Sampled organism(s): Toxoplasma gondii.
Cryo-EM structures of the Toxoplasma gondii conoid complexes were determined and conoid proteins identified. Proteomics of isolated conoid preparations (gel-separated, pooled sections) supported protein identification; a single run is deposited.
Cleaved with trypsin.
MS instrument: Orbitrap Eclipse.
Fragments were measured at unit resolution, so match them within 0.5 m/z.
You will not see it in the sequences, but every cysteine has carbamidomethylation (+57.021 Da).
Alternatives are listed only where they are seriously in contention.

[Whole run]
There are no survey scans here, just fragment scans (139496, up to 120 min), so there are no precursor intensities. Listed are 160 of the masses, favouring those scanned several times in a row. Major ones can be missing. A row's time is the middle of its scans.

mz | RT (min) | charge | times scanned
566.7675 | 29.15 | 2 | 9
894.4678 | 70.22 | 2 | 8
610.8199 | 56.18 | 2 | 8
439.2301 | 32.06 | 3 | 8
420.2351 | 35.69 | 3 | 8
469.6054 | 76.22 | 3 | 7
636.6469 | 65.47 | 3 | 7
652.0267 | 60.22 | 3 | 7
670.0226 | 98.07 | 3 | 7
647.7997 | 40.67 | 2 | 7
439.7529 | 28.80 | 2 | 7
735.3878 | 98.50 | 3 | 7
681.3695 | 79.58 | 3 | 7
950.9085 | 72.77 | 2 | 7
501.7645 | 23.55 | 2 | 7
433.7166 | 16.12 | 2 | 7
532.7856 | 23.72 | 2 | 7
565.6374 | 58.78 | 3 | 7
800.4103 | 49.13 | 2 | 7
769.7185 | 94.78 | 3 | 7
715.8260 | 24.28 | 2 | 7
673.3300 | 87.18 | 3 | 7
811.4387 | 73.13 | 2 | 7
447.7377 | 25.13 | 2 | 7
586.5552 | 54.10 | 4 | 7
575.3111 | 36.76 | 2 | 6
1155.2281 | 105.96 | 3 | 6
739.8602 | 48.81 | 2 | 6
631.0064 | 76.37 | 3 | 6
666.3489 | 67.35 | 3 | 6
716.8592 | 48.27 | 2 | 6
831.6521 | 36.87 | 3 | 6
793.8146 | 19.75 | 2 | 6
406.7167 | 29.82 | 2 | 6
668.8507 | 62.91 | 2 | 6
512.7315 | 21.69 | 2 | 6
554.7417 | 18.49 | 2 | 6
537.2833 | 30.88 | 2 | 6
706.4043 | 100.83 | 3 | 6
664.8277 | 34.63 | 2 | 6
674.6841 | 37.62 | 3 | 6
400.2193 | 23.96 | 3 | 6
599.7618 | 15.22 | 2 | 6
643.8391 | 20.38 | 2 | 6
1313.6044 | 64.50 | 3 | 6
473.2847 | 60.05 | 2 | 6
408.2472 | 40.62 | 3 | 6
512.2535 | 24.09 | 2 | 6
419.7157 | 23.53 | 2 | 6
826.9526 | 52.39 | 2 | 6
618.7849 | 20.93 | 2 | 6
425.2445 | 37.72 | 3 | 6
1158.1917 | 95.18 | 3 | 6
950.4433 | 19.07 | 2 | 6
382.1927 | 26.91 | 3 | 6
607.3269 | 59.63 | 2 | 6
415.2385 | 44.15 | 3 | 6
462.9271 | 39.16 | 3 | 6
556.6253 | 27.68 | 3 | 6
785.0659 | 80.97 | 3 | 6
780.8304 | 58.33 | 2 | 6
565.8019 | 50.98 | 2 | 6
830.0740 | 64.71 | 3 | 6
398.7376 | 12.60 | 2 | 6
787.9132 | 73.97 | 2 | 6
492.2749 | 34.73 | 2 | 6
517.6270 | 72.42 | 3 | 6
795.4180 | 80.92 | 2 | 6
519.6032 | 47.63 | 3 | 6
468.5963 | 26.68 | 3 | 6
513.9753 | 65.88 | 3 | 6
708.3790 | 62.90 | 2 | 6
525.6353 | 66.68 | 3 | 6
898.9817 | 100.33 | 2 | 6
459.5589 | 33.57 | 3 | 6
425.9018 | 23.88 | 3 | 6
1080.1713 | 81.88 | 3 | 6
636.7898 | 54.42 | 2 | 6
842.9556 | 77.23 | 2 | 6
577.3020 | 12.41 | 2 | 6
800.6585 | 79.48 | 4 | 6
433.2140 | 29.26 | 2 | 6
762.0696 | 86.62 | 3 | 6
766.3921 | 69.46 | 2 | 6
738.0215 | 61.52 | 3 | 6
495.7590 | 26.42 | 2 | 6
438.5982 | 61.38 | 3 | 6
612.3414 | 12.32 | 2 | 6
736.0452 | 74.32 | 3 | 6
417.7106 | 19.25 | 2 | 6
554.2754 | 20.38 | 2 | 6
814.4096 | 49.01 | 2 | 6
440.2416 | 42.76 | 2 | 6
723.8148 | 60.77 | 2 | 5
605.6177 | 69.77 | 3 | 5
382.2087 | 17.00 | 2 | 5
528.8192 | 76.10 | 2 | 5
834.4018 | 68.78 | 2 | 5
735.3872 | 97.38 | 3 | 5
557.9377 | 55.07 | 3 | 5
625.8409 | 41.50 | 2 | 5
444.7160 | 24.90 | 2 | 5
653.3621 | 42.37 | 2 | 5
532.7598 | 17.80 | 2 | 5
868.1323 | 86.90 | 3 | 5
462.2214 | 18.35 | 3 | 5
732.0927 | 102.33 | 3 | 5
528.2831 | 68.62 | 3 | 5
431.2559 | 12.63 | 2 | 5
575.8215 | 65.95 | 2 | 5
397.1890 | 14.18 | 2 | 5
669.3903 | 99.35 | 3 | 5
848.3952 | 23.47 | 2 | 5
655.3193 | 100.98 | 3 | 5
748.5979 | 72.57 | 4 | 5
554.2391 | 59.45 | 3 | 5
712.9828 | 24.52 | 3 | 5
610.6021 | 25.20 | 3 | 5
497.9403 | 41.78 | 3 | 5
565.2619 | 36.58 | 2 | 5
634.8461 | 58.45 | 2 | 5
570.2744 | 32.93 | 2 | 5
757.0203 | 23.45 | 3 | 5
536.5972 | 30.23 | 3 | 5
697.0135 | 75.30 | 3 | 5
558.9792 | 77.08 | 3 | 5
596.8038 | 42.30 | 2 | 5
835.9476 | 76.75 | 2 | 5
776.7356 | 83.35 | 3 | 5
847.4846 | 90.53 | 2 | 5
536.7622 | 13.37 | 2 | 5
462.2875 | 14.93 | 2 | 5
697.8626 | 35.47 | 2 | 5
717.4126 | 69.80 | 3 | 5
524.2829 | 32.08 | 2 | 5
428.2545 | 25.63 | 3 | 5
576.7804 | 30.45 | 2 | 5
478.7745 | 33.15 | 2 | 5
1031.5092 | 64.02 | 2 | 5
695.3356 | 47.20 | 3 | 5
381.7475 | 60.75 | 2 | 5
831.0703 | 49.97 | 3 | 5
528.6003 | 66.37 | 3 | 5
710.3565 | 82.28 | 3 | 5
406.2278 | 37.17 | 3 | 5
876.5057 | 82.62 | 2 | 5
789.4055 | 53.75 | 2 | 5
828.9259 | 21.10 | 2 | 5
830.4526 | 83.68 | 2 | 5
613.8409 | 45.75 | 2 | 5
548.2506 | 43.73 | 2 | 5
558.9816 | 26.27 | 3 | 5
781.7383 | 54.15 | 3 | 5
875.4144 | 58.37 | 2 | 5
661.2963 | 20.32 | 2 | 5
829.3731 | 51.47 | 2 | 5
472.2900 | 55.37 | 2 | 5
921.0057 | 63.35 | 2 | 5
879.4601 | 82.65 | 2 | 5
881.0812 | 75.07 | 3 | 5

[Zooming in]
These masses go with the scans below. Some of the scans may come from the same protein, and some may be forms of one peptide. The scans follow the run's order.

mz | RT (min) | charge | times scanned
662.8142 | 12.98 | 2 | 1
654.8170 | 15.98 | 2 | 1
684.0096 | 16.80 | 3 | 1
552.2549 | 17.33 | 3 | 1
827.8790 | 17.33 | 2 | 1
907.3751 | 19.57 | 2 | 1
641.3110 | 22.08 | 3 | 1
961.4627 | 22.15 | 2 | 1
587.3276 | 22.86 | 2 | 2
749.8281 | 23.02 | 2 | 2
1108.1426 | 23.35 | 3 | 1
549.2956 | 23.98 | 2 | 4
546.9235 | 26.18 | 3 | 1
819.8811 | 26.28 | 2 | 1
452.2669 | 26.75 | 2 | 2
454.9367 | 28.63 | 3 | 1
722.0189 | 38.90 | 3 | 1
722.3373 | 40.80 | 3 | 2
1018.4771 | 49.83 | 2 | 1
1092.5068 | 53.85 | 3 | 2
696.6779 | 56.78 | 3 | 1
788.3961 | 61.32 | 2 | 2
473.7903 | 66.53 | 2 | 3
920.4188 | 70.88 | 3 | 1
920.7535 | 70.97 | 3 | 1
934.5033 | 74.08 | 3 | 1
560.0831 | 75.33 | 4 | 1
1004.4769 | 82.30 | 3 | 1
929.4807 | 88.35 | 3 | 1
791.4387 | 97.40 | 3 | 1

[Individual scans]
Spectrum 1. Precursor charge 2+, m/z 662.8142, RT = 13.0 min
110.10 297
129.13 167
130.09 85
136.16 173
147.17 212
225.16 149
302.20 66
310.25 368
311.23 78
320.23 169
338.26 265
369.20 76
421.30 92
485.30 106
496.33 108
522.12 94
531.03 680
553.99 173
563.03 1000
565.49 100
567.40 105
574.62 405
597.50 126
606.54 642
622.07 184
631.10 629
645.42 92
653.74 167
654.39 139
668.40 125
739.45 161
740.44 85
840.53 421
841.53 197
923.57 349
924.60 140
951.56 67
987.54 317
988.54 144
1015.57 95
Shortlist:
1. ISHM(ox)TATAGEYK: 99%
From: Transmembrane protein (TGME49_238100, A0A125YUL0)
Fragment ions: 147.17 is y(1)+ +K | 496.33 is y(4)+ +GEY | 567.40 is y(5)+ +A | 668.40 is y(6)+ +T | 739.45 is y(7)+ +A | 840.53 is y(8)+ +T | 987.54 is y(9)+ +M(ox) | 563.03 is y(10)++ +H | 606.54 is y(11)++ +S | 338.26 is b(3)+ +ISH | 485.30 is b(4)+ +M(ox) | 1015.57 is b(10)+ | 129.13 is y(1)-H2O+ | 553.99 is y(10)-H2O++ | 597.50 is y(11)-H2O++ | 320.23 is b(3)-H2O+ | 310.25 is y(2)+ or a(3)+ | 653.74 is parent-H2O++ | 110.10 is imm(H) | 136.16 is imm(Y) | 841.53 is y(8)+ 13C | 988.54 is y(9)+ 13C

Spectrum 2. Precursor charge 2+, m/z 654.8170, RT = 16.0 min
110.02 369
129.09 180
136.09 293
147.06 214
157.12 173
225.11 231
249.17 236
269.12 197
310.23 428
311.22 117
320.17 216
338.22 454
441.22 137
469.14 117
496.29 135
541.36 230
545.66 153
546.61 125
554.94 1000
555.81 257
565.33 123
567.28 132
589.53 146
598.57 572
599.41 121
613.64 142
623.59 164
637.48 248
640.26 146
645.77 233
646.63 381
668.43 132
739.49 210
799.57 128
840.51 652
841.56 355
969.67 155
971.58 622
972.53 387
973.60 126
Relative to scan 1, this peptide measures about 15.99 Da lighter. Recurring here: scan 1's b(3)+, y(1)+, y(4)+, y(5)+, y(6)+, y(7)+ and y(8)+. Shifted by that mass, divided by the ion's charge: that scan's b(4)+ to 469.14, y(9)+ to 971.58, y(10)++ to 554.94, y(11)++ to 598.57.
Shortlist:
1. ISHMTATAGEYK: 99%
From: Transmembrane protein (TGME49_238100, A0A125YUL0)
Fragment ions: 147.06 is y(1)+ +K | 496.29 is y(4)+ +GEY | 567.28 is y(5)+ +A | 668.43 is y(6)+ +T | 739.49 is y(7)+ +A | 840.51 is y(8)+ +T | 971.58 is y(9)+ +M | 554.94 is y(10)++ +H | 598.57 is y(11)++ +S | 338.22 is b(3)+ +ISH | 469.14 is b(4)+ +M | 129.09 is y(1)-H2O+ | 589.53 is y(11)-H2O++ | 320.17 is b(3)-H2O+ | 441.22 is a(4)+ | 310.23 is y(2)+ or a(3)+ | 645.77 is parent-H2O++ | 110.02 is imm(H) | 136.09 is imm(Y) | 841.56 is y(8)+ 13C | 972.53 is y(9)+ 13C

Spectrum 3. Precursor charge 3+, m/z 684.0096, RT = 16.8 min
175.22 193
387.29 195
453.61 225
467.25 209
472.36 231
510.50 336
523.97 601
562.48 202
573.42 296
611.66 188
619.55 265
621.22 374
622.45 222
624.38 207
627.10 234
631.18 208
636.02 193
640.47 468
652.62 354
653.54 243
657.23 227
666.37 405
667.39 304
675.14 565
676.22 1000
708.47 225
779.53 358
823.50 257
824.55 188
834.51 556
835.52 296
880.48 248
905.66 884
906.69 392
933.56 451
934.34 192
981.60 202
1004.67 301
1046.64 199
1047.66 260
Shortlist:
1. M(ox)KEATSDPGLVASAGTEGGKK: 90%
From: rRNA pseudouridine synthase (TGME49_214210, A0A125YRK1)
Fragment ions: 619.55 is y(6)+ | 676.22 is y(7)+ +G | 834.51 is y(9)+ +SA | 905.66 is y(10)+ +A | 453.61 is y(10)++ | 1004.67 is y(11)+ +V | 823.50 is y(18)++ | 779.53 is b(7)+ | 933.56 is b(9)+ +PG | 467.25 is b(9)++ | 1046.64 is b(10)+ +L | 523.97 is b(10)++ | 573.42 is b(11)++ +V | 652.62 is b(13)++ +AS | 387.29 is b(3)-H2O+ | 835.52 is y(9)+ 13C | 906.69 is y(10)+ 13C

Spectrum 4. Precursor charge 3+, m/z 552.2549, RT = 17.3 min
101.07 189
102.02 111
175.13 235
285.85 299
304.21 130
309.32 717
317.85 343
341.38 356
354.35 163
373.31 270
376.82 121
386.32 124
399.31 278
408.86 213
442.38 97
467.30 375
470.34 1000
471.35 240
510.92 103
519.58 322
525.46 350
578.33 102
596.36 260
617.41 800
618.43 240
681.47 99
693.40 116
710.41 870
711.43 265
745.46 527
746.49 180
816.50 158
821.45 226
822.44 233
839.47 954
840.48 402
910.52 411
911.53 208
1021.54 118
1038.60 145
Shortlist:
1. RLEAM(ox)QAENEYER: 99%
From: Transmembrane protein (TGME49_238100, A0A125YUL0)
Fragment ions: 175.13 is y(1)+ +R | 304.21 is y(2)+ +E | 467.30 is y(3)+ +Y | 596.36 is y(4)+ +E | 710.41 is y(5)+ +N | 839.47 is y(6)+ +E | 910.52 is y(7)+ +A | 1038.60 is y(8)+ +Q | 519.58 is y(8)++ | 399.31 is b(3)+ +RLE | 470.34 is b(4)+ +A | 617.41 is b(5)+ +M(ox) | 309.32 is b(5)++ | 745.46 is b(6)+ +Q | 373.31 is b(6)++ | 816.50 is b(7)+ +A | 408.86 is b(7)++ | 578.33 is y(4)-H2O+ | 821.45 is y(6)-H2O+ | 822.44 is y(6)-NH3+ | 1021.54 is y(8)-NH3+ | 510.92 is y(8)-H2O++ | 442.38 is a(4)+ | 693.40 is y(11)++ or y(5)-NH3+ | 471.35 is b(4)+ 13C | 618.43 is b(5)+ 13C | 711.43 is y(5)+ 13C | 746.49 is b(6)+ 13C | 840.48 is y(6)+ 13C | 911.53 is y(7)+ 13C

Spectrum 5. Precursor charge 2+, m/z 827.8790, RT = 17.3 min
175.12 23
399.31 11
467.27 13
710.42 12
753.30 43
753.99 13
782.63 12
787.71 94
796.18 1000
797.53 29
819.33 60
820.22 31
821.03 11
Same neutral mass as scan 4, at another charge and at about the same time. Shared peaks include scan 4's b(3)+, y(1)+, y(3)+ and y(5)+.
Shortlist:
1. RLEAM(ox)QAENEYER: 90%
From: Transmembrane protein (TGME49_238100, A0A125YUL0)
Fragment ions: 175.12 is y(1)+ +R | 467.27 is y(3)+ +YE | 710.42 is y(5)+ +NE | 399.31 is b(3)+ +RLE

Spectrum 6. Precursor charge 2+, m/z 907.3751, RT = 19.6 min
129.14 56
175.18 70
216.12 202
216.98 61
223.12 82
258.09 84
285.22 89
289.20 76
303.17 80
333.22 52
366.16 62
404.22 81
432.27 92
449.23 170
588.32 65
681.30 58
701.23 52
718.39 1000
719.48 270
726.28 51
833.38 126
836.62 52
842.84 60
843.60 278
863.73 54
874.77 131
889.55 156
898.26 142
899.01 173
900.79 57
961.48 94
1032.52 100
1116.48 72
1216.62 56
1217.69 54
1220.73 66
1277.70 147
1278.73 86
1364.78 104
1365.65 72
Shortlist:
1. SQSFSGSTAQDPGDCGGR: 99%
From: Zinc finger (CCCH type) motif-containing protein (TGME49_218300, S8G8U4)
Fragment ions: 175.18 is y(1)+ +R | 289.20 is y(3)+ +GG | 449.23 is y(4)+ +C | 718.39 is y(7)+ +PGD | 833.38 is y(8)+ +D | 961.48 is y(9)+ +Q | 1032.52 is y(10)+ +A | 1220.73 is y(12)+ +ST | 1277.70 is y(13)+ +G | 1364.78 is y(14)+ +S | 216.12 is b(2)+ +SQ | 303.17 is b(3)+ +S | 681.30 is b(7)+ | 1365.65 is b(14)+ | 701.23 is y(7)-NH3+ | 1116.48 is y(11)-NH3+ | 285.22 is b(3)-H2O+ | 432.27 is b(4)-H2O+ or y(4)-NH3+ | 898.26 is parent-H2O++ | 719.48 is y(7)+ 13C | 1278.73 is y(13)+ 13C

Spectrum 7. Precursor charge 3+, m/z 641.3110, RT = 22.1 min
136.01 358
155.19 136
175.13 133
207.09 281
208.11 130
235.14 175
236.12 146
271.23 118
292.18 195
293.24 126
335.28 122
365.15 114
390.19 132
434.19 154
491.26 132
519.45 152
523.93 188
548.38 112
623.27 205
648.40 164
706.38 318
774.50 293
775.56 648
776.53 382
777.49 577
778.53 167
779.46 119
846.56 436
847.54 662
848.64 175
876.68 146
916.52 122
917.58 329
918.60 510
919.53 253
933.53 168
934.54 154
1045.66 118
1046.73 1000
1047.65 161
Compared with scan 3, the neutral mass is about 128.10 Da lighter. Shared peaks include scan 3's b(9)+. Shifted by that mass: scan 3's y(6)+ to 491.26 (y(5)+ here), y(7)+ to 548.38 (y(6)+ here), y(9)+ to 706.38 (y(8)+ here), y(10)+ to 777.49 (y(9)+ here), y(11)+ to 876.68 (y(10)+ here).
Shortlist:
1. M(ox)KEATSDPGLVASAGTEGGK: 90%
From: rRNA pseudouridine synthase (TGME49_214210, A0A125YRK1)
Fragment ions: 491.26 is y(5)+ | 548.38 is y(6)+ +G | 706.38 is y(8)+ +SA | 777.49 is y(9)+ +A | 876.68 is y(10)+ +V | 933.53 is b(9)+ | 916.52 is b(9)-NH3+ | 390.19 is y(4)+ or b(7)++ | 523.93 is y(12)++ or b(10)++ | 1046.73 is y(12)+ or b(10)+ | 778.53 is y(9)+ 13C

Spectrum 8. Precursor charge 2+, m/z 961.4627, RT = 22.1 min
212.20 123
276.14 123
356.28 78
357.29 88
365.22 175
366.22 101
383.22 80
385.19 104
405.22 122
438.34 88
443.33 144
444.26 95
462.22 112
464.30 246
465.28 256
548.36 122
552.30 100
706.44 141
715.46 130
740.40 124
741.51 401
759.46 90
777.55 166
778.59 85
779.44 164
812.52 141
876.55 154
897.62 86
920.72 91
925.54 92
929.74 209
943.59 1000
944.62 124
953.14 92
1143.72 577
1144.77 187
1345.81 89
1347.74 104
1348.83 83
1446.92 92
Same neutral mass as scan 7, at another charge and at about the same time. Recurring here: scan 7's y(6)+, y(8)+ and y(9)+.
Shortlist:
1. M(ox)KEATSDPGLVASAGTEGGK: 99%
From: rRNA pseudouridine synthase (TGME49_214210, A0A125YRK1)
Fragment ions: 548.36 is y(6)+ | 706.44 is y(8)+ +SA | 777.55 is y(9)+ +A | 1143.72 is y(13)+ | 1345.81 is y(15)+ +SD | 1446.92 is y(16)+ +T | 276.14 is b(2)+ +M(ox)K | 405.22 is b(3)+ +E | 779.44 is b(7)+ | 759.46 is y(9)-H2O+ or y(17)++ | 876.55 is y(10)+ or b(8)+ | 778.59 is y(9)+ 13C | 1144.77 is y(13)+ 13C

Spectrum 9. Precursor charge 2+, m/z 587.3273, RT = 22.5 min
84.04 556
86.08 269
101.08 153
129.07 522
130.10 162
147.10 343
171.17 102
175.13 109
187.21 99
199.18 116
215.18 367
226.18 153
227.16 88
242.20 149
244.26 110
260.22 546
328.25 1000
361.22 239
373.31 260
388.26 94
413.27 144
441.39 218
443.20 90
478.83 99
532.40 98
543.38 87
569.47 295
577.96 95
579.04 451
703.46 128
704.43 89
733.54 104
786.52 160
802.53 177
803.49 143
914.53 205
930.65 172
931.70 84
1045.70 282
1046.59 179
Shortlist:
1. KDQVDSLQLK: 99%
From: Transmembrane protein (TGME49_238100, A0A125YUL0)
Fragment ions: 147.10 is y(1)+ +K | 260.22 is y(2)+ +L | 388.26 is y(3)+ +Q | 703.46 is y(6)+ +DSL | 802.53 is y(7)+ +V | 930.65 is y(8)+ +Q | 1045.70 is y(9)+ +D | 244.26 is b(2)+ +KD | 786.52 is b(7)+ | 914.53 is b(8)+ +Q | 129.07 is y(1)-H2O+ | 242.20 is y(2)-H2O+ | 226.18 is b(2)-H2O+ | 101.08 is a(1)+ | 443.20 is a(4)+ | 86.08 is imm(L/I) | 931.70 is y(8)+ 13C | 1046.59 is y(9)+ 13C

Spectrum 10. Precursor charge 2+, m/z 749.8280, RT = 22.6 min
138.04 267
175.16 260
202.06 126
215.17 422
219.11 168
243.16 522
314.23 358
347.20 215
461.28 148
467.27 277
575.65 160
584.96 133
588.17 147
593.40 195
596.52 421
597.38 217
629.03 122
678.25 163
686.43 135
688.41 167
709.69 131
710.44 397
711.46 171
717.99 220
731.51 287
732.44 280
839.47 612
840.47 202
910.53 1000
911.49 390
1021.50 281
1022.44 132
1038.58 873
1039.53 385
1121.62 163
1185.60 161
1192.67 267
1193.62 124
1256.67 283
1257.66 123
Compared with scan 4, the neutral mass is about 156.10 Da lighter. Shared peaks include that scan's y(1)+, y(3)+, y(4)+, y(5)+, y(6)+, y(7)+ and y(8)+. Shifted by that mass: that scan's b(3)+ to 243.16 (b(2)+ here), b(4)+ to 314.23 (b(3)+ here), b(5)+ to 461.28 (b(4)+ here).
Shortlist:
1. LEAM(ox)QAENEYER: 99%
From: Transmembrane protein (TGME49_238100, A0A125YUL0)
Fragment ions: 175.16 is y(1)+ +R | 467.27 is y(3)+ +YE | 596.52 is y(4)+ +E | 710.44 is y(5)+ +N | 839.47 is y(6)+ +E | 910.53 is y(7)+ +A | 1038.58 is y(8)+ +Q | 1185.60 is y(9)+ +M(ox) | 593.40 is y(9)++ | 1256.67 is y(10)+ +A | 629.03 is y(10)++ | 243.16 is b(2)+ +LE | 314.23 is b(3)+ +A | 461.28 is b(4)+ +M(ox) | 1021.50 is y(8)-NH3+ | 215.17 is a(2)+ | 597.38 is y(4)+ 13C | 711.46 is y(5)+ 13C | 840.47 is y(6)+ 13C | 911.49 is y(7)+ 13C | 1022.44 is y(8)-NH3+ 13C | 1039.53 is y(8)+ 13C | 1257.66 is y(10)+ 13C

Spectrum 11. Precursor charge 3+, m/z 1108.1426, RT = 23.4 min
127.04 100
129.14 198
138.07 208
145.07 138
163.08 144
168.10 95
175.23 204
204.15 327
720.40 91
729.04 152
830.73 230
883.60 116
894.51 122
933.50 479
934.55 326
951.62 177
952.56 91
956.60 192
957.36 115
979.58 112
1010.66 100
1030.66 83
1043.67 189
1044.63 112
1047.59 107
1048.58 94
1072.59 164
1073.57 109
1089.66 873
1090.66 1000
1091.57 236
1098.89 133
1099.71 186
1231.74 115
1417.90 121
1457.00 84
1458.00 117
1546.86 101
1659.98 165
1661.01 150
Shortlist: no confident match

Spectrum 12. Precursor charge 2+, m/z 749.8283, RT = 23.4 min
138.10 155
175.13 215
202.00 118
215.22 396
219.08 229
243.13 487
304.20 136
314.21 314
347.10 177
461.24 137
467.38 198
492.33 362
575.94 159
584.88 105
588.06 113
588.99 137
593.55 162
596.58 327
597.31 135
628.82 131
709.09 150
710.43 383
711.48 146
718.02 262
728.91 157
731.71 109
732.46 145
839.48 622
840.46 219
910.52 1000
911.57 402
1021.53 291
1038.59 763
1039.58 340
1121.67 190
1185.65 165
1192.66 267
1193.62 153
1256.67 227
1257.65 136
The same precursor as scan 10. Shared peaks include that scan's y(5)+, y(6)+, y(7)+, y(8)+, y(9)+, y(9)++, y(10)+ and y(10)++.
Shortlist:
1. LEAM(ox)QAENEYER: 99%
From: Transmembrane protein (TGME49_238100, A0A125YUL0)
Fragment ions: 175.13 is y(1)+ +R | 304.20 is y(2)+ +E | 467.38 is y(3)+ +Y | 596.58 is y(4)+ +E | 710.43 is y(5)+ +N | 839.48 is y(6)+ +E | 910.52 is y(7)+ +A | 1038.59 is y(8)+ +Q | 1185.65 is y(9)+ +M(ox) | 593.55 is y(9)++ | 1256.67 is y(10)+ +A | 628.82 is y(10)++ | 243.13 is b(2)+ +LE | 314.21 is b(3)+ +A | 461.24 is b(4)+ +M(ox) | 1021.53 is y(8)-NH3+ | 215.22 is a(2)+ | 711.48 is y(5)+ 13C | 840.46 is y(6)+ 13C | 911.57 is y(7)+ 13C | 1039.58 is y(8)+ 13C | 1257.65 is y(10)+ 13C

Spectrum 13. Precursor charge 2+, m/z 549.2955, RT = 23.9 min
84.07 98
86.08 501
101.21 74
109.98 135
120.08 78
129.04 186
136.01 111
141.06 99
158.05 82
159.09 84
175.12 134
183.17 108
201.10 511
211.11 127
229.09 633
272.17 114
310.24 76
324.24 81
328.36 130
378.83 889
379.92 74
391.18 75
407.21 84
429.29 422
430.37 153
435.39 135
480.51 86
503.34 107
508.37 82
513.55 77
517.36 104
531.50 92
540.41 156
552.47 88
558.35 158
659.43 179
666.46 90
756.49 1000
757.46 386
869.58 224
Shortlist:
1. EVLPTEPQGK: 99%
From: Transmembrane protein (TGME49_238100, A0A125YUL0)
Fragment ions: 429.29 is y(4)+ | 558.35 is y(5)+ +E | 659.43 is y(6)+ +T | 756.49 is y(7)+ +P | 378.83 is y(7)++ | 869.58 is y(8)+ +L | 435.39 is y(8)++ | 229.09 is b(2)+ +EV | 211.11 is b(2)-H2O+ | 324.24 is b(3)-H2O+ | 201.10 is a(2)+ | 86.08 is imm(L/I) | 430.37 is y(4)+ 13C | 757.46 is y(7)+ 13C

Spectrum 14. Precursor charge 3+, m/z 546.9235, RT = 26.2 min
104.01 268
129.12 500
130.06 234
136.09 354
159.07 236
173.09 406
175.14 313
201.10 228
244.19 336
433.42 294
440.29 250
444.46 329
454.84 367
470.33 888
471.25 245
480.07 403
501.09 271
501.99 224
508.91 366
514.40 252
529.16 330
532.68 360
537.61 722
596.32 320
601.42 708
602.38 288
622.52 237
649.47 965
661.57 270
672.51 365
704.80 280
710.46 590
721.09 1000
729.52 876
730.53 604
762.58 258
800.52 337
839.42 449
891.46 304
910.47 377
Compared with scan 4, the neutral mass is about 15.99 Da lighter. Shared peaks include that scan's b(4)+, y(1)+, y(4)+, y(5)+, y(6)+ and y(7)+. Shifted by that mass: scan 4's b(5)+ to 601.42, b(6)+ to 729.52, b(7)+ to 800.52.
Shortlist:
1. RLEAMQAENEYER: 99%
From: Transmembrane protein (TGME49_238100, A0A125YUL0)
Fragment ions: 175.14 is y(1)+ +R | 596.32 is y(4)+ +EYE | 710.46 is y(5)+ +N | 839.42 is y(6)+ +E | 910.47 is y(7)+ +A | 470.33 is b(4)+ | 601.42 is b(5)+ +M | 729.52 is b(6)+ +Q | 800.52 is b(7)+ +A | 129.12 is a(1)+ | 104.01 is imm(M) | 136.09 is imm(Y) | 471.25 is b(4)+ 13C | 602.38 is b(5)+ 13C

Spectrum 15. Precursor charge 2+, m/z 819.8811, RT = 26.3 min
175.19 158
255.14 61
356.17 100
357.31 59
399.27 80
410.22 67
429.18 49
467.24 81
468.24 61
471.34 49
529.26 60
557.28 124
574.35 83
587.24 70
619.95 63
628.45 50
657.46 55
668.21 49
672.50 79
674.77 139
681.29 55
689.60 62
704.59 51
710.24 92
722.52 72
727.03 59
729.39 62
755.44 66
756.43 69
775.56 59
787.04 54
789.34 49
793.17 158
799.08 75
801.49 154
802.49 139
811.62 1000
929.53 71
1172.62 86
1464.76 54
The same neutral mass as scan 14, in a different charge state and at about the same time. Recurring here: that scan's b(6)+, y(1)+ and y(5)+.
Shortlist:
1. RLEAMQAENEYER: 99%
From: Transmembrane protein (TGME49_238100, A0A125YUL0)
Fragment ions: 175.19 is y(1)+ +R | 467.24 is y(3)+ +YE | 710.24 is y(5)+ +NE | 399.27 is b(3)+ +RLE | 729.39 is b(6)+ +AMQ | 929.53 is b(8)+ +AE | 1172.62 is b(10)+ +NE | 356.17 is b(6)-H2O++

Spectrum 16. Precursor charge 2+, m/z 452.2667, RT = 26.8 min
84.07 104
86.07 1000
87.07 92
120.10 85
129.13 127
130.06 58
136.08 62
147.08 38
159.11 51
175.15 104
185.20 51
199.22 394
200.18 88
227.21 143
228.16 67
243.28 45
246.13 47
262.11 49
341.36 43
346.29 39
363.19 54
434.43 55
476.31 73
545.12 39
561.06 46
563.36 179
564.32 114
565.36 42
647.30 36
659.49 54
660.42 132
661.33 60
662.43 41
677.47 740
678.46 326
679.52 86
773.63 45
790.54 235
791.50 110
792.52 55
Shortlist:
1. ILNSLTSR: 99%
From: Transmembrane protein (TGME49_307605, A0A125YY07)
Fragment ions: 175.15 is y(1)+ +R | 262.11 is y(2)+ +S | 363.19 is y(3)+ +T | 476.31 is y(4)+ +L | 563.36 is y(5)+ +S | 677.47 is y(6)+ +N | 790.54 is y(7)+ +L | 227.21 is b(2)+ +IL | 341.36 is b(3)+ +N | 346.29 is y(3)-NH3+ | 659.49 is y(6)-H2O+ | 660.42 is y(6)-NH3+ | 199.22 is a(2)+ | 661.33 is y(6)-NH3+ 13C | 678.46 is y(6)+ 13C | 791.50 is y(7)+ 13C

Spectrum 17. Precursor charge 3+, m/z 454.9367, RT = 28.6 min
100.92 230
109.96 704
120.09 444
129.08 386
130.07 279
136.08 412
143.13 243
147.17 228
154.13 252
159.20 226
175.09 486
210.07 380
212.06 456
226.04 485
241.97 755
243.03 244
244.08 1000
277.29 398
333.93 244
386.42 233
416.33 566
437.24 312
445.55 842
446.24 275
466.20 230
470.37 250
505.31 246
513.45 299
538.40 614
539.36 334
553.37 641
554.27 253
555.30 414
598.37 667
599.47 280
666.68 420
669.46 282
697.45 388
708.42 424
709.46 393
Shortlist:
1. RLEAQVLHLQR: 99%
From: Zinc finger (CCCH type) motif-containing protein (TGME49_218300, S8G8U4)
Fragment ions: 175.09 is y(1)+ +R | 416.33 is y(3)+ +LQ | 553.37 is y(4)+ +H | 333.93 is y(5)++ +L | 470.37 is b(4)+ | 598.37 is b(5)+ +Q | 697.45 is b(6)+ +V | 129.08 is a(1)+ | 109.96 is imm(H) | 554.27 is y(4)+ 13C | 599.47 is b(5)+ 13C

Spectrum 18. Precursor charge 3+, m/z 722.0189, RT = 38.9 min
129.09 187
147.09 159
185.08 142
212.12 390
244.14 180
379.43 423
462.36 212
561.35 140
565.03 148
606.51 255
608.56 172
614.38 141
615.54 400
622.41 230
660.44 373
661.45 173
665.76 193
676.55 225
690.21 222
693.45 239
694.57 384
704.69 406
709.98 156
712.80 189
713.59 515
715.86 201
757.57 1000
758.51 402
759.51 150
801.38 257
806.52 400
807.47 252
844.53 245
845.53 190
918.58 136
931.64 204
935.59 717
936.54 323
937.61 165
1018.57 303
Shortlist:
1. KTDNYAIEPNSSSPPIDTSK: 99%
From: rRNA pseudouridine synthase (TGME49_214210, A0A125YRK1)
Fragment ions: 147.09 is y(1)+ +K | 660.44 is y(6)+ | 757.57 is y(7)+ +P | 379.43 is y(7)++ | 844.53 is y(8)+ +S | 931.64 is y(9)+ +S | 615.54 is y(12)++ +PNS | 622.41 is b(5)+ | 693.45 is b(6)+ +A | 806.52 is b(7)+ +I | 935.59 is b(8)+ +E | 704.69 is b(13)++ | 801.38 is b(15)++ +PP | 606.51 is y(12)-H2O++ | 918.58 is b(8)-NH3+ | 565.03 is b(10)-H2O++ | 608.56 is b(11)-H2O++ | 1018.57 is y(10)+ or y(19)++ | 661.45 is y(6)+ 13C | 758.51 is y(7)+ 13C | 807.47 is b(7)+ 13C | 936.54 is b(8)+ 13C

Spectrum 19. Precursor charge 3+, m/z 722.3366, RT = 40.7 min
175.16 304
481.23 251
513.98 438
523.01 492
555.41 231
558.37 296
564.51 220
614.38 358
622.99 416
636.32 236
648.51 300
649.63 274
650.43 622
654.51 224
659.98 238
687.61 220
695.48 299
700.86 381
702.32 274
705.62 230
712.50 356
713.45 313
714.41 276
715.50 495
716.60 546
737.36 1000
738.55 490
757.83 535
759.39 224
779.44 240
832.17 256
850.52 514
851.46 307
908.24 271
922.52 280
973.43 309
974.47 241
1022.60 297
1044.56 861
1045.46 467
Shortlist:
1. GTEDRDPSDAVTALSSNASGSK: 90%
From: Zinc finger (CCCH type) motif-containing protein (TGME49_218300, S8G8U4)
Fragment ions: 650.43 is y(7)+ | 737.36 is y(8)+ +S | 850.52 is y(9)+ +L | 1022.60 is y(11)+ +TA | 654.51 is y(14)++ +DAV | 973.43 is b(9)+ | 1044.56 is b(10)+ +A | 523.01 is b(10)++ | 622.99 is b(12)++ +VT | 716.60 is parent-H2O+++ | 738.55 is y(8)+ 13C | 851.46 is y(9)+ 13C | 974.47 is b(9)+ 13C | 1045.46 is b(10)+ 13C

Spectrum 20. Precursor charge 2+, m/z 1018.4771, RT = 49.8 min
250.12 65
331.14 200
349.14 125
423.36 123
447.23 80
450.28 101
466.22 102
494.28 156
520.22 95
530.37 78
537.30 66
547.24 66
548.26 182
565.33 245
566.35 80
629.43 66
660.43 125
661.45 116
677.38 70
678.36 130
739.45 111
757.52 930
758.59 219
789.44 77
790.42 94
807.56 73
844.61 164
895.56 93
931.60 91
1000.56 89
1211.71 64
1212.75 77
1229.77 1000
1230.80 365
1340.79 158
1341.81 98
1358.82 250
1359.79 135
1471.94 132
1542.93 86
Relative to scan 18, this peptide measures about 128.10 Da lighter. The peaks in common include that scan's y(7)+, y(8)+ and y(9)+. Shifted by that mass: that scan's b(5)+ to 494.28 (b(4)+ here), b(6)+ to 565.33 (b(5)+ here), b(7)+ to 678.36 (b(6)+ here), b(8)+ to 807.56 (b(7)+ here).
Shortlist:
1. TDNYAIEPNSSSPPIDTSK: 99%
From: rRNA pseudouridine synthase (TGME49_214210, A0A125YRK1)
Fragment ions: 450.28 is y(4)+ | 757.52 is y(7)+ +PPI | 844.61 is y(8)+ +S | 931.60 is y(9)+ +S | 1229.77 is y(12)+ +PNS | 1358.82 is y(13)+ +E | 1471.94 is y(14)+ +I | 1542.93 is y(15)+ +A | 331.14 is b(3)+ +TDN | 494.28 is b(4)+ +Y | 565.33 is b(5)+ +A | 678.36 is b(6)+ +I | 807.56 is b(7)+ +E | 739.45 is y(7)-H2O+ | 1211.71 is y(12)-H2O+ | 1212.75 is y(12)-NH3+ | 1340.79 is y(13)-H2O+ | 547.24 is b(5)-H2O+ | 548.26 is b(5)-NH3+ | 789.44 is b(7)-H2O+ | 790.42 is b(7)-NH3+ | 537.30 is a(5)+ | 466.22 is a(4)+ or y(9)++ | 660.43 is y(6)+ or b(6)-H2O+ | 1000.56 is b(9)-H2O+ or y(10)-H2O+ | 566.35 is b(5)+ 13C | 758.59 is y(7)+ 13C | 1230.80 is y(12)+ 13C | 1341.81 is y(13)-H2O+ 13C | 1359.79 is y(13)+ 13C

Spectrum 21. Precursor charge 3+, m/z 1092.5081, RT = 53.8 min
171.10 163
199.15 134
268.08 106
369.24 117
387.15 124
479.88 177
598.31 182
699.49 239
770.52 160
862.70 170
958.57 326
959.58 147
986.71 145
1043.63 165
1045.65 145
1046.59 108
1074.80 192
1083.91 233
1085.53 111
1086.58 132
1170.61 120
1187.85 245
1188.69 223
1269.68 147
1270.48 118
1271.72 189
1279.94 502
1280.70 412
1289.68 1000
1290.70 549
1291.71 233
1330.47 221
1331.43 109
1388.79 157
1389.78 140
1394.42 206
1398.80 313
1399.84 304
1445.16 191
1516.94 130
Shortlist:
1. TPSTTGATPSPQTSYSGHGAVPFSPPCSGTSPR picked at isotope +1: 85%
2. something unlisted: 15%
From: Zinc finger (CCCH type) motif-containing protein (TGME49_218300, S8G8U4)
Fragment ions: 958.57 is y(9)+ | 479.88 is y(9)++ | 1045.65 is y(10)+ +S | 1289.68 is y(12)+ +PF | 1388.79 is y(13)+ +V | 1516.94 is y(15)+ +GA | 1187.85 is y(23)++ | 1279.94 is y(25)++ +PS | 1330.47 is y(26)++ +T | 1394.42 is y(28)++ +GA | 1445.16 is y(29)++ +T | 199.15 is b(2)+ +TP | 387.15 is b(4)+ +ST | 1271.72 is y(12)-H2O+ | 268.08 is b(3)-H2O+ | 369.24 is b(4)-H2O+ | 598.31 is b(7)-H2O+ | 699.49 is b(8)-H2O+ | 171.10 is a(2)+ | 1086.58 is parent-H2O+++ | 959.58 is y(9)+ 13C | 1046.59 is y(10)+ 13C | 1290.70 is y(12)+ 13C | 1389.78 is y(13)+ 13C

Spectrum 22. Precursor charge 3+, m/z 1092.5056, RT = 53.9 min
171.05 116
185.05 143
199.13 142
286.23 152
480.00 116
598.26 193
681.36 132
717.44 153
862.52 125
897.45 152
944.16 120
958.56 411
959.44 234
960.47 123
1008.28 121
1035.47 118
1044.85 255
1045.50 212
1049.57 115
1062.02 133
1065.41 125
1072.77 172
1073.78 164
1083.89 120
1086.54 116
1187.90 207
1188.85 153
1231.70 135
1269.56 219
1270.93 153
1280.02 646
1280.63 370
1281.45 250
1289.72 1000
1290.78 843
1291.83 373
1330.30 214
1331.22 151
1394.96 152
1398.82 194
Shortlist:
1. TPSTTGATPSPQ(deam)TSYSGHGAVPFSPPCSGTSPR: 50%
2. TPSTTGATPSPQTSYSGHGAVPFSPPCSGTSPR picked at isotope +1: 25%
3. something unlisted: 25%
From: Zinc finger (CCCH type) motif-containing protein (TGME49_218300, S8G8U4), if the peptide is right
Fragment ions (best match): 958.56 is y(9)+ | 480.00 is y(9)++ | 1045.50 is y(10)+ +S | 1289.72 is y(12)+ +PF | 1231.70 is y(24)++ | 1280.02 is y(25)++ +P | 1394.96 is y(28)++ +GAT | 199.13 is b(2)+ +TP | 286.23 is b(3)+ +S | 717.44 is b(8)+ | 1086.54 is parent-H2O+++ | 959.44 is y(9)+ 13C | 1290.78 is y(12)+ 13C

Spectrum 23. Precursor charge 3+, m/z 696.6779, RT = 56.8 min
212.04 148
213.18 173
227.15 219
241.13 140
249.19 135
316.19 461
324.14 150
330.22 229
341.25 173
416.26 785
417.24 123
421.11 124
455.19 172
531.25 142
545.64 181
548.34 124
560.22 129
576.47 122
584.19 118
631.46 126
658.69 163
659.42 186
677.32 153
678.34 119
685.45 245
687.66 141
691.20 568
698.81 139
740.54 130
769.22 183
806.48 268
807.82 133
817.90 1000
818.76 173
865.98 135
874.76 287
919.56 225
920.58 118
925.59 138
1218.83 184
Shortlist:
1. NPENPGVTCSIIFKDPSGR: 99%
From: Transmembrane protein (TGME49_238100, A0A125YUL0)
Fragment ions: 416.26 is y(4)+ | 531.25 is y(5)+ +D | 659.42 is y(6)+ +K | 330.22 is y(6)++ | 806.48 is y(7)+ +F | 919.56 is y(8)+ +I | 560.22 is y(10)++ +SI | 740.54 is y(13)++ +VTC | 769.22 is y(14)++ +G | 817.90 is y(15)++ +P | 545.64 is y(15)+++ | 874.76 is y(16)++ +N | 212.04 is b(2)+ +NP | 341.25 is b(3)+ +E | 455.19 is b(4)+ +N | 631.46 is y(11)-H2O++ | 324.14 is b(3)-NH3+ | 576.47 is b(11)-H2O++ | 417.24 is y(4)+ 13C | 920.58 is y(8)+ 13C

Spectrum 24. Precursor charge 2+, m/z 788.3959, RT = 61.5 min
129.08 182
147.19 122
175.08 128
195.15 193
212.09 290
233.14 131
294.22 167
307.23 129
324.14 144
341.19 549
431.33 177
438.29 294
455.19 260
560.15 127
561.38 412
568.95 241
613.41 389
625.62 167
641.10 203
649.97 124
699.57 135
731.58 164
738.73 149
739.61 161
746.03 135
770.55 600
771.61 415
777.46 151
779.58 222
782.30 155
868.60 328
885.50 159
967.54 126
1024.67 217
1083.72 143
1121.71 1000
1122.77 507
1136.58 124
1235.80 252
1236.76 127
Compared with scan 23, the neutral mass is about 512.23 Da lighter. Shared peaks include scan 23's b(2)+, b(3)+ and b(4)+. Shifted by that mass, divided by the ion's charge: that scan's y(6)+ to 147.19 (y(1)+ here), y(7)+ to 294.22 (y(2)+ here), y(15)++ to 561.38 (y(10)++ here).
Shortlist:
1. NPENPGVTCSIIFK: 99%
From: Transmembrane protein (TGME49_238100, A0A125YUL0)
Fragment ions: 147.19 is y(1)+ +K | 294.22 is y(2)+ +F | 868.60 is y(7)+ | 967.54 is y(8)+ +V | 1024.67 is y(9)+ +G | 1121.71 is y(10)+ +P | 561.38 is y(10)++ | 1235.80 is y(11)+ +N | 731.58 is y(13)++ +PE | 212.09 is b(2)+ +NP | 341.19 is b(3)+ +E | 455.19 is b(4)+ +N | 129.08 is y(1)-H2O+ | 195.15 is b(2)-NH3+ | 324.14 is b(3)-NH3+ | 438.29 is b(4)-NH3+ | 779.58 is parent-H2O++ | 1122.77 is y(10)+ 13C | 1236.76 is y(11)+ 13C

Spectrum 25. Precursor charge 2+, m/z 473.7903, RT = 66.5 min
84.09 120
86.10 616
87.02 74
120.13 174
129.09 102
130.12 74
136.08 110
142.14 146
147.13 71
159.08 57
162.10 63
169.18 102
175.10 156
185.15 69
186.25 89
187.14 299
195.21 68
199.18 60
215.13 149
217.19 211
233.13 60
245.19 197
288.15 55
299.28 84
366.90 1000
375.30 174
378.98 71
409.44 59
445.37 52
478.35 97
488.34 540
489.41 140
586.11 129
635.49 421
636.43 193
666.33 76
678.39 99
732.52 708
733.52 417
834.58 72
Shortlist:
1. LTPFLSIR: 99%
From: N-acetylglucosaminylphosphatidylinositol deacetylase (TGME49_258110, S8F741)
Fragment ions: 175.10 is y(1)+ +R | 288.15 is y(2)+ +I | 375.30 is y(3)+ +S | 488.34 is y(4)+ +L | 635.49 is y(5)+ +F | 732.52 is y(6)+ +P | 366.90 is y(6)++ | 215.13 is b(2)+ +LT | 187.14 is a(2)+ | 120.13 is imm(F) | 489.41 is y(4)+ 13C | 636.43 is y(5)+ 13C | 733.52 is y(6)+ 13C

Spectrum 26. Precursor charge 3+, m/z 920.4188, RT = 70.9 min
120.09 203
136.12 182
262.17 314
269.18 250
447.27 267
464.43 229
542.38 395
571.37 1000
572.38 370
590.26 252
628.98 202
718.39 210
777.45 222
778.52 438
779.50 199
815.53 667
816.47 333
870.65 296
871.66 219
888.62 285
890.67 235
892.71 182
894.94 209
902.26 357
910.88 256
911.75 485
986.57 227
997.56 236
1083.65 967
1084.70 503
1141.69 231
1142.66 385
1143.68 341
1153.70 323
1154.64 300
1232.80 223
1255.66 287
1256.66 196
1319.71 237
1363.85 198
Shortlist:
1. IYTSPAYAQYCGTAEPGNPFPPDSR: 90%
From: Transmembrane protein (TGME49_307605, A0A125YY07)
Fragment ions: 262.17 is y(2)+ +SR | 571.37 is y(5)+ +PPD | 718.39 is y(6)+ +F | 815.53 is y(7)+ +P | 986.57 is y(9)+ +GN | 1083.65 is y(10)+ +P | 542.38 is y(10)++ | 447.27 is b(4)-H2O+ | 778.52 is b(7)-H2O+ | 1141.69 is b(10)-NH3+ | 120.09 is imm(F) | 136.12 is imm(Y) | 572.38 is y(5)+ 13C | 779.50 is b(7)-H2O+ 13C | 816.47 is y(7)+ 13C | 1084.70 is y(10)+ 13C

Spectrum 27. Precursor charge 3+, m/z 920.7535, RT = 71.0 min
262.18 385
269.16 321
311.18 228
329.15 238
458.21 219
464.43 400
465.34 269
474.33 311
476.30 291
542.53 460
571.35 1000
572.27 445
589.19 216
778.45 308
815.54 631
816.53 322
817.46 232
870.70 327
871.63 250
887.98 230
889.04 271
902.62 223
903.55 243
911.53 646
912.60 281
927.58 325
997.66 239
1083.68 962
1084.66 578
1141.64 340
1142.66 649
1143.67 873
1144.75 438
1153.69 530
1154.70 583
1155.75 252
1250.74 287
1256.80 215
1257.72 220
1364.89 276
Shortlist:
1. IYTSPAYAQYCGTAEPGNPFPPDSR picked at isotope +1: 90%
From: Transmembrane protein (TGME49_307605, A0A125YY07)
Fragment ions: 262.18 is y(2)+ +SR | 474.33 is y(4)+ +PD | 571.35 is y(5)+ +P | 815.54 is y(7)+ +PF | 1083.68 is y(10)+ +PGN | 542.53 is y(10)++ | 1143.67 is b(21)++ | 911.53 is y(8)-H2O+ | 778.45 is b(7)-H2O+ | 1141.64 is b(10)-NH3+ | 572.27 is y(5)+ 13C | 816.53 is y(7)+ 13C | 912.60 is y(8)-H2O+ 13C | 1084.66 is y(10)+ 13C

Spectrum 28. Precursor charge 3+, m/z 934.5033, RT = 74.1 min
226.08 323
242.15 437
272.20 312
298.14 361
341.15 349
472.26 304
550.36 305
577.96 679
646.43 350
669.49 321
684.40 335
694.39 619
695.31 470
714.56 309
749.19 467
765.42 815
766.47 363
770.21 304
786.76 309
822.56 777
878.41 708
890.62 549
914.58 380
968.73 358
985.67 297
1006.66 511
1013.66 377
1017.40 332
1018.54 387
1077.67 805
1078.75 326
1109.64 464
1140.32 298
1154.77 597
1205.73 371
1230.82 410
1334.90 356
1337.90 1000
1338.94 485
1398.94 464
Shortlist:
1. KVILQEQM(ox)LLQQQQAQLAGYAVER: 90%
From: Zinc finger (CCCH type) motif-containing protein (TGME49_218300, S8G8U4)
Fragment ions: 694.39 is y(6)+ | 765.42 is y(7)+ +A | 878.41 is y(8)+ +L | 1006.66 is y(9)+ +Q | 1077.67 is y(10)+ +A | 1205.73 is y(11)+ +Q | 550.36 is b(9)++ | 822.56 is b(7)-NH3+ | 766.47 is y(7)+ 13C | 1078.75 is y(10)+ 13C

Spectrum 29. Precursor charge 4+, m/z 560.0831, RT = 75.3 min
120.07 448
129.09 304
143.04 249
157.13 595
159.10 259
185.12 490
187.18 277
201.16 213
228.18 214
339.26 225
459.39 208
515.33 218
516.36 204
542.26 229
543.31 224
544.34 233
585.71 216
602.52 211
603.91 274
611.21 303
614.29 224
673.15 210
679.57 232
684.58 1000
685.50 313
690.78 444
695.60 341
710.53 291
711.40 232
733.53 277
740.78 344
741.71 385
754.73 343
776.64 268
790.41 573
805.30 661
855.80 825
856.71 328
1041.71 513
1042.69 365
Shortlist:
1. ALETLTGALFQRPPVVAAVKR: 90%
From: rRNA pseudouridine synthase (TGME49_214210, A0A125YRK1)
Fragment ions: 544.34 is y(5)+ | 611.21 is y(11)++ | 684.58 is y(12)++ +F | 740.78 is y(13)++ +L | 776.64 is y(14)++ +A | 805.30 is y(15)++ +G | 855.80 is y(16)++ +T | 185.12 is b(2)+ +AL | 157.13 is a(2)+ or y(1)-H2O+ | 120.07 is imm(F)

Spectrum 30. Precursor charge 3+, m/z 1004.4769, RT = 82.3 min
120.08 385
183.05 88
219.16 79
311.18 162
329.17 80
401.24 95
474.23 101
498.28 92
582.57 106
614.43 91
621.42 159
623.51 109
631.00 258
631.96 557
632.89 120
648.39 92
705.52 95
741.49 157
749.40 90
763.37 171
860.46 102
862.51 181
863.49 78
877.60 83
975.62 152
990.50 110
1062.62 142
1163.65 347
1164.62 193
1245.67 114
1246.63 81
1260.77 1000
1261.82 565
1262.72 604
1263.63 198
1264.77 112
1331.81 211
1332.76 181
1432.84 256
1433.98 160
Shortlist:
1. EAQYEQQDGNVFAVTAPTSIVDEESGVK: 99%
From: Nucleoside transporter protein (TGME49_244440, A0A125YNC9)
Fragment ions: 648.39 is y(6)+ | 763.37 is y(7)+ +D | 862.51 is y(8)+ +V | 975.62 is y(9)+ +I | 1062.62 is y(10)+ +S | 1260.77 is y(12)+ +PT | 631.00 is y(12)++ | 1331.81 is y(13)+ +A | 1432.84 is y(14)+ +T | 329.17 is b(3)+ +EAQ | 621.42 is b(5)+ +YE | 749.40 is b(6)+ +Q | 877.60 is b(7)+ +Q | 1262.72 is b(11)+ | 631.96 is b(11)++ | 705.52 is b(12)++ +F | 474.23 is b(4)-H2O+ | 860.46 is b(7)-NH3+ | 1245.67 is b(11)-NH3+ | 311.18 is b(3)-H2O+ or b(5)++ | 582.57 is y(11)++ or b(10)++ | 1163.65 is y(11)+ or b(10)+ | 120.08 is imm(F) | 863.49 is y(8)+ 13C | 1246.63 is b(11)-NH3+ 13C | 1261.82 is y(12)+ 13C | 1263.63 is b(11)+ 13C | 1332.76 is y(13)+ 13C | 1433.98 is y(14)+ 13C

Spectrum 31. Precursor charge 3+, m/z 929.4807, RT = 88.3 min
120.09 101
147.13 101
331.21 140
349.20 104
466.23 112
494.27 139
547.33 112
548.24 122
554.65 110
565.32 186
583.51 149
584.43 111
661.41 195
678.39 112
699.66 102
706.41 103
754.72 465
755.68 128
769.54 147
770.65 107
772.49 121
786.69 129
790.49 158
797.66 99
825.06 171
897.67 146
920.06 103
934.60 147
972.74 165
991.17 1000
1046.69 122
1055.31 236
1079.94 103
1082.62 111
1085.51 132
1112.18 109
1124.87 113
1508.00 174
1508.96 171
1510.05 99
Against scan 20, the neutral mass is about 750.48 Da heavier. Shared peaks include scan 20's b(3)+, b(4)+, b(5)+ and b(6)+. Shifted by that mass: scan 20's y(7)+ to 1508.00 (y(13)+ here).
Shortlist:
1. TDNYAIEPNSSSPPIDTSKWPLLLK: 99%
From: rRNA pseudouridine synthase (TGME49_214210, A0A125YRK1)
Fragment ions: 147.13 is y(1)+ +K | 583.51 is y(5)+ | 769.54 is y(6)+ +W | 897.67 is y(7)+ +K | 706.41 is y(12)++ | 1508.00 is y(13)+ +P | 754.72 is y(13)++ | 1055.31 is y(19)++ | 331.21 is b(3)+ +TDN | 494.27 is b(4)+ +Y | 565.32 is b(5)+ +A | 678.39 is b(6)+ +I | 547.33 is b(5)-H2O+ | 548.24 is b(5)-NH3+ | 790.49 is b(7)-NH3+ | 466.23 is a(4)+ | 1508.96 is y(13)+ 13C

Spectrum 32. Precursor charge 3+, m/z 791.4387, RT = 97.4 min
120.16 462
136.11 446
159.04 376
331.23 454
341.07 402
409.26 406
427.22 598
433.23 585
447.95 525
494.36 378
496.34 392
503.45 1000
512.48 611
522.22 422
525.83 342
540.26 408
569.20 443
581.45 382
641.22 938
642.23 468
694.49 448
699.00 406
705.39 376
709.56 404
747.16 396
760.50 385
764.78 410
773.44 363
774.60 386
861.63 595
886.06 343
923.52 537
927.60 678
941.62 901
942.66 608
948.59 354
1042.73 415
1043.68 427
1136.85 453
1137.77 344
Shortlist:
1. TGRVPAAIQELVSTSTTLLGSGGR picked at isotope +1: 60%
2. something unlisted: 40%
From: Zinc finger (CCCH type) motif-containing protein (TGME49_218300, S8G8U4), if the peptide is right
Fragment ions: 433.23 is y(5)+ | 760.50 is y(8)+ +TLL | 861.63 is y(9)+ +T | 948.59 is y(10)+ +S | 447.95 is b(9)++ | 512.48 is b(10)++ +E | 569.20 is y(12)++ or b(11)++ | 1136.85 is b(11)+ or y(12)+

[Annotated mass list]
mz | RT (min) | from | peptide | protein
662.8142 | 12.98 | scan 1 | ISHM(ox)TATAGEYK | Transmembrane protein (A0A125YUL0)
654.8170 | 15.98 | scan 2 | ISHMTATAGEYK | Transmembrane protein (A0A125YUL0)
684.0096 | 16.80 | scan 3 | M(ox)KEATSDPGLVASAGTEGGKK | rRNA pseudouridine synthase (A0A125YRK1)
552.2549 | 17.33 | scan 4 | RLEAM(ox)QAENEYER | Transmembrane protein (A0A125YUL0)
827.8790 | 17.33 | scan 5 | RLEAM(ox)QAENEYER | Transmembrane protein (A0A125YUL0)
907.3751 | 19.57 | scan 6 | SQSFSGSTAQDPGDCGGR | Zinc finger (CCCH type) motif-containing protein (S8G8U4)
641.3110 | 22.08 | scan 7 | M(ox)KEATSDPGLVASAGTEGGK | rRNA pseudouridine synthase (A0A125YRK1)
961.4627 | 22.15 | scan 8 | M(ox)KEATSDPGLVASAGTEGGK | rRNA pseudouridine synthase (A0A125YRK1)
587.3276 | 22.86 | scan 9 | KDQVDSLQLK | Transmembrane protein (A0A125YUL0)
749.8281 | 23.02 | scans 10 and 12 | LEAM(ox)QAENEYER | Transmembrane protein (A0A125YUL0)
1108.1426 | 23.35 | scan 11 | unknown | -
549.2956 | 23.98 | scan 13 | EVLPTEPQGK | Transmembrane protein (A0A125YUL0)
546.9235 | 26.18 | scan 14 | RLEAMQAENEYER | Transmembrane protein (A0A125YUL0)
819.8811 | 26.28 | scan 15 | RLEAMQAENEYER | Transmembrane protein (A0A125YUL0)
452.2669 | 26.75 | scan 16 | ILNSLTSR | Transmembrane protein (A0A125YY07)
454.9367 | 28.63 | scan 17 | RLEAQVLHLQR | Zinc finger (CCCH type) motif-containing protein (S8G8U4)
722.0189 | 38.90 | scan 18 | KTDNYAIEPNSSSPPIDTSK | rRNA pseudouridine synthase (A0A125YRK1)
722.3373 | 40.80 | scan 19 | GTEDRDPSDAVTALSSNASGSK | Zinc finger (CCCH type) motif-containing protein (S8G8U4)
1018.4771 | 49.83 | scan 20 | TDNYAIEPNSSSPPIDTSK | rRNA pseudouridine synthase (A0A125YRK1)
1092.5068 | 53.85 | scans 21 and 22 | TPSTTGATPSPQTSYSGHGAVPFSPPCSGTSPR picked at isotope +1 | Zinc finger (CCCH type) motif-containing protein (S8G8U4)
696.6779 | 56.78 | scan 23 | NPENPGVTCSIIFKDPSGR | Transmembrane protein (A0A125YUL0)
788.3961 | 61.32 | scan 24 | NPENPGVTCSIIFK | Transmembrane protein (A0A125YUL0)
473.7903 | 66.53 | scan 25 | LTPFLSIR | N-acetylglucosaminylphosphatidylinositol deacetylase (S8F741)
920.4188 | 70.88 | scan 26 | IYTSPAYAQYCGTAEPGNPFPPDSR | Transmembrane protein (A0A125YY07)
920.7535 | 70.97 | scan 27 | IYTSPAYAQYCGTAEPGNPFPPDSR picked at isotope +1 | Transmembrane protein (A0A125YY07)
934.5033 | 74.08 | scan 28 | KVILQEQM(ox)LLQQQQAQLAGYAVER | Zinc finger (CCCH type) motif-containing protein (S8G8U4)
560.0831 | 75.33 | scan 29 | ALETLTGALFQRPPVVAAVKR | rRNA pseudouridine synthase (A0A125YRK1)
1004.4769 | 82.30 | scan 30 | EAQYEQQDGNVFAVTAPTSIVDEESGVK | Nucleoside transporter protein (A0A125YNC9)
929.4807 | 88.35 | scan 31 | TDNYAIEPNSSSPPIDTSKWPLLLK | rRNA pseudouridine synthase (A0A125YRK1)
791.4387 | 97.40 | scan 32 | TGRVPAAIQELVSTSTTLLGSGGR picked at isotope +1 (uncertain) | Zinc finger (CCCH type) motif-containing protein (S8G8U4), if the peptide is right

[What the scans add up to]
- Scans 1, 2, 4, 5, 9, 10, 12, 13, 14, 15, 23 and 24: 7 peptides of Transmembrane protein (TGME49_238100, A0A125YUL0). These scans cover residues 81-99, 105-126, 163-172 and 179-191 of its 240 residues.
- Scans 3, 7, 8, 18, 20, 29 and 31: 6 peptides of rRNA pseudouridine synthase (TGME49_214210, A0A125YRK1). These scans cover residues 1-21, 24-49 and 164-184 of its 505 residues.
- Scans 6, 17, 19, 21 and 28: 5 peptides of Zinc finger (CCCH type) motif-containing protein (TGME49_218300, S8G8U4). These scans cover residues 186-242, 363-380 and 935-967 of its 1199 residues. Scans 22 and 32 may belong here too.
- Scans 16, 26 and 27: 2 peptides of Transmembrane protein (TGME49_307605, A0A125YY07). These scans cover residues 29-36 and 73-97 of its 203 residues.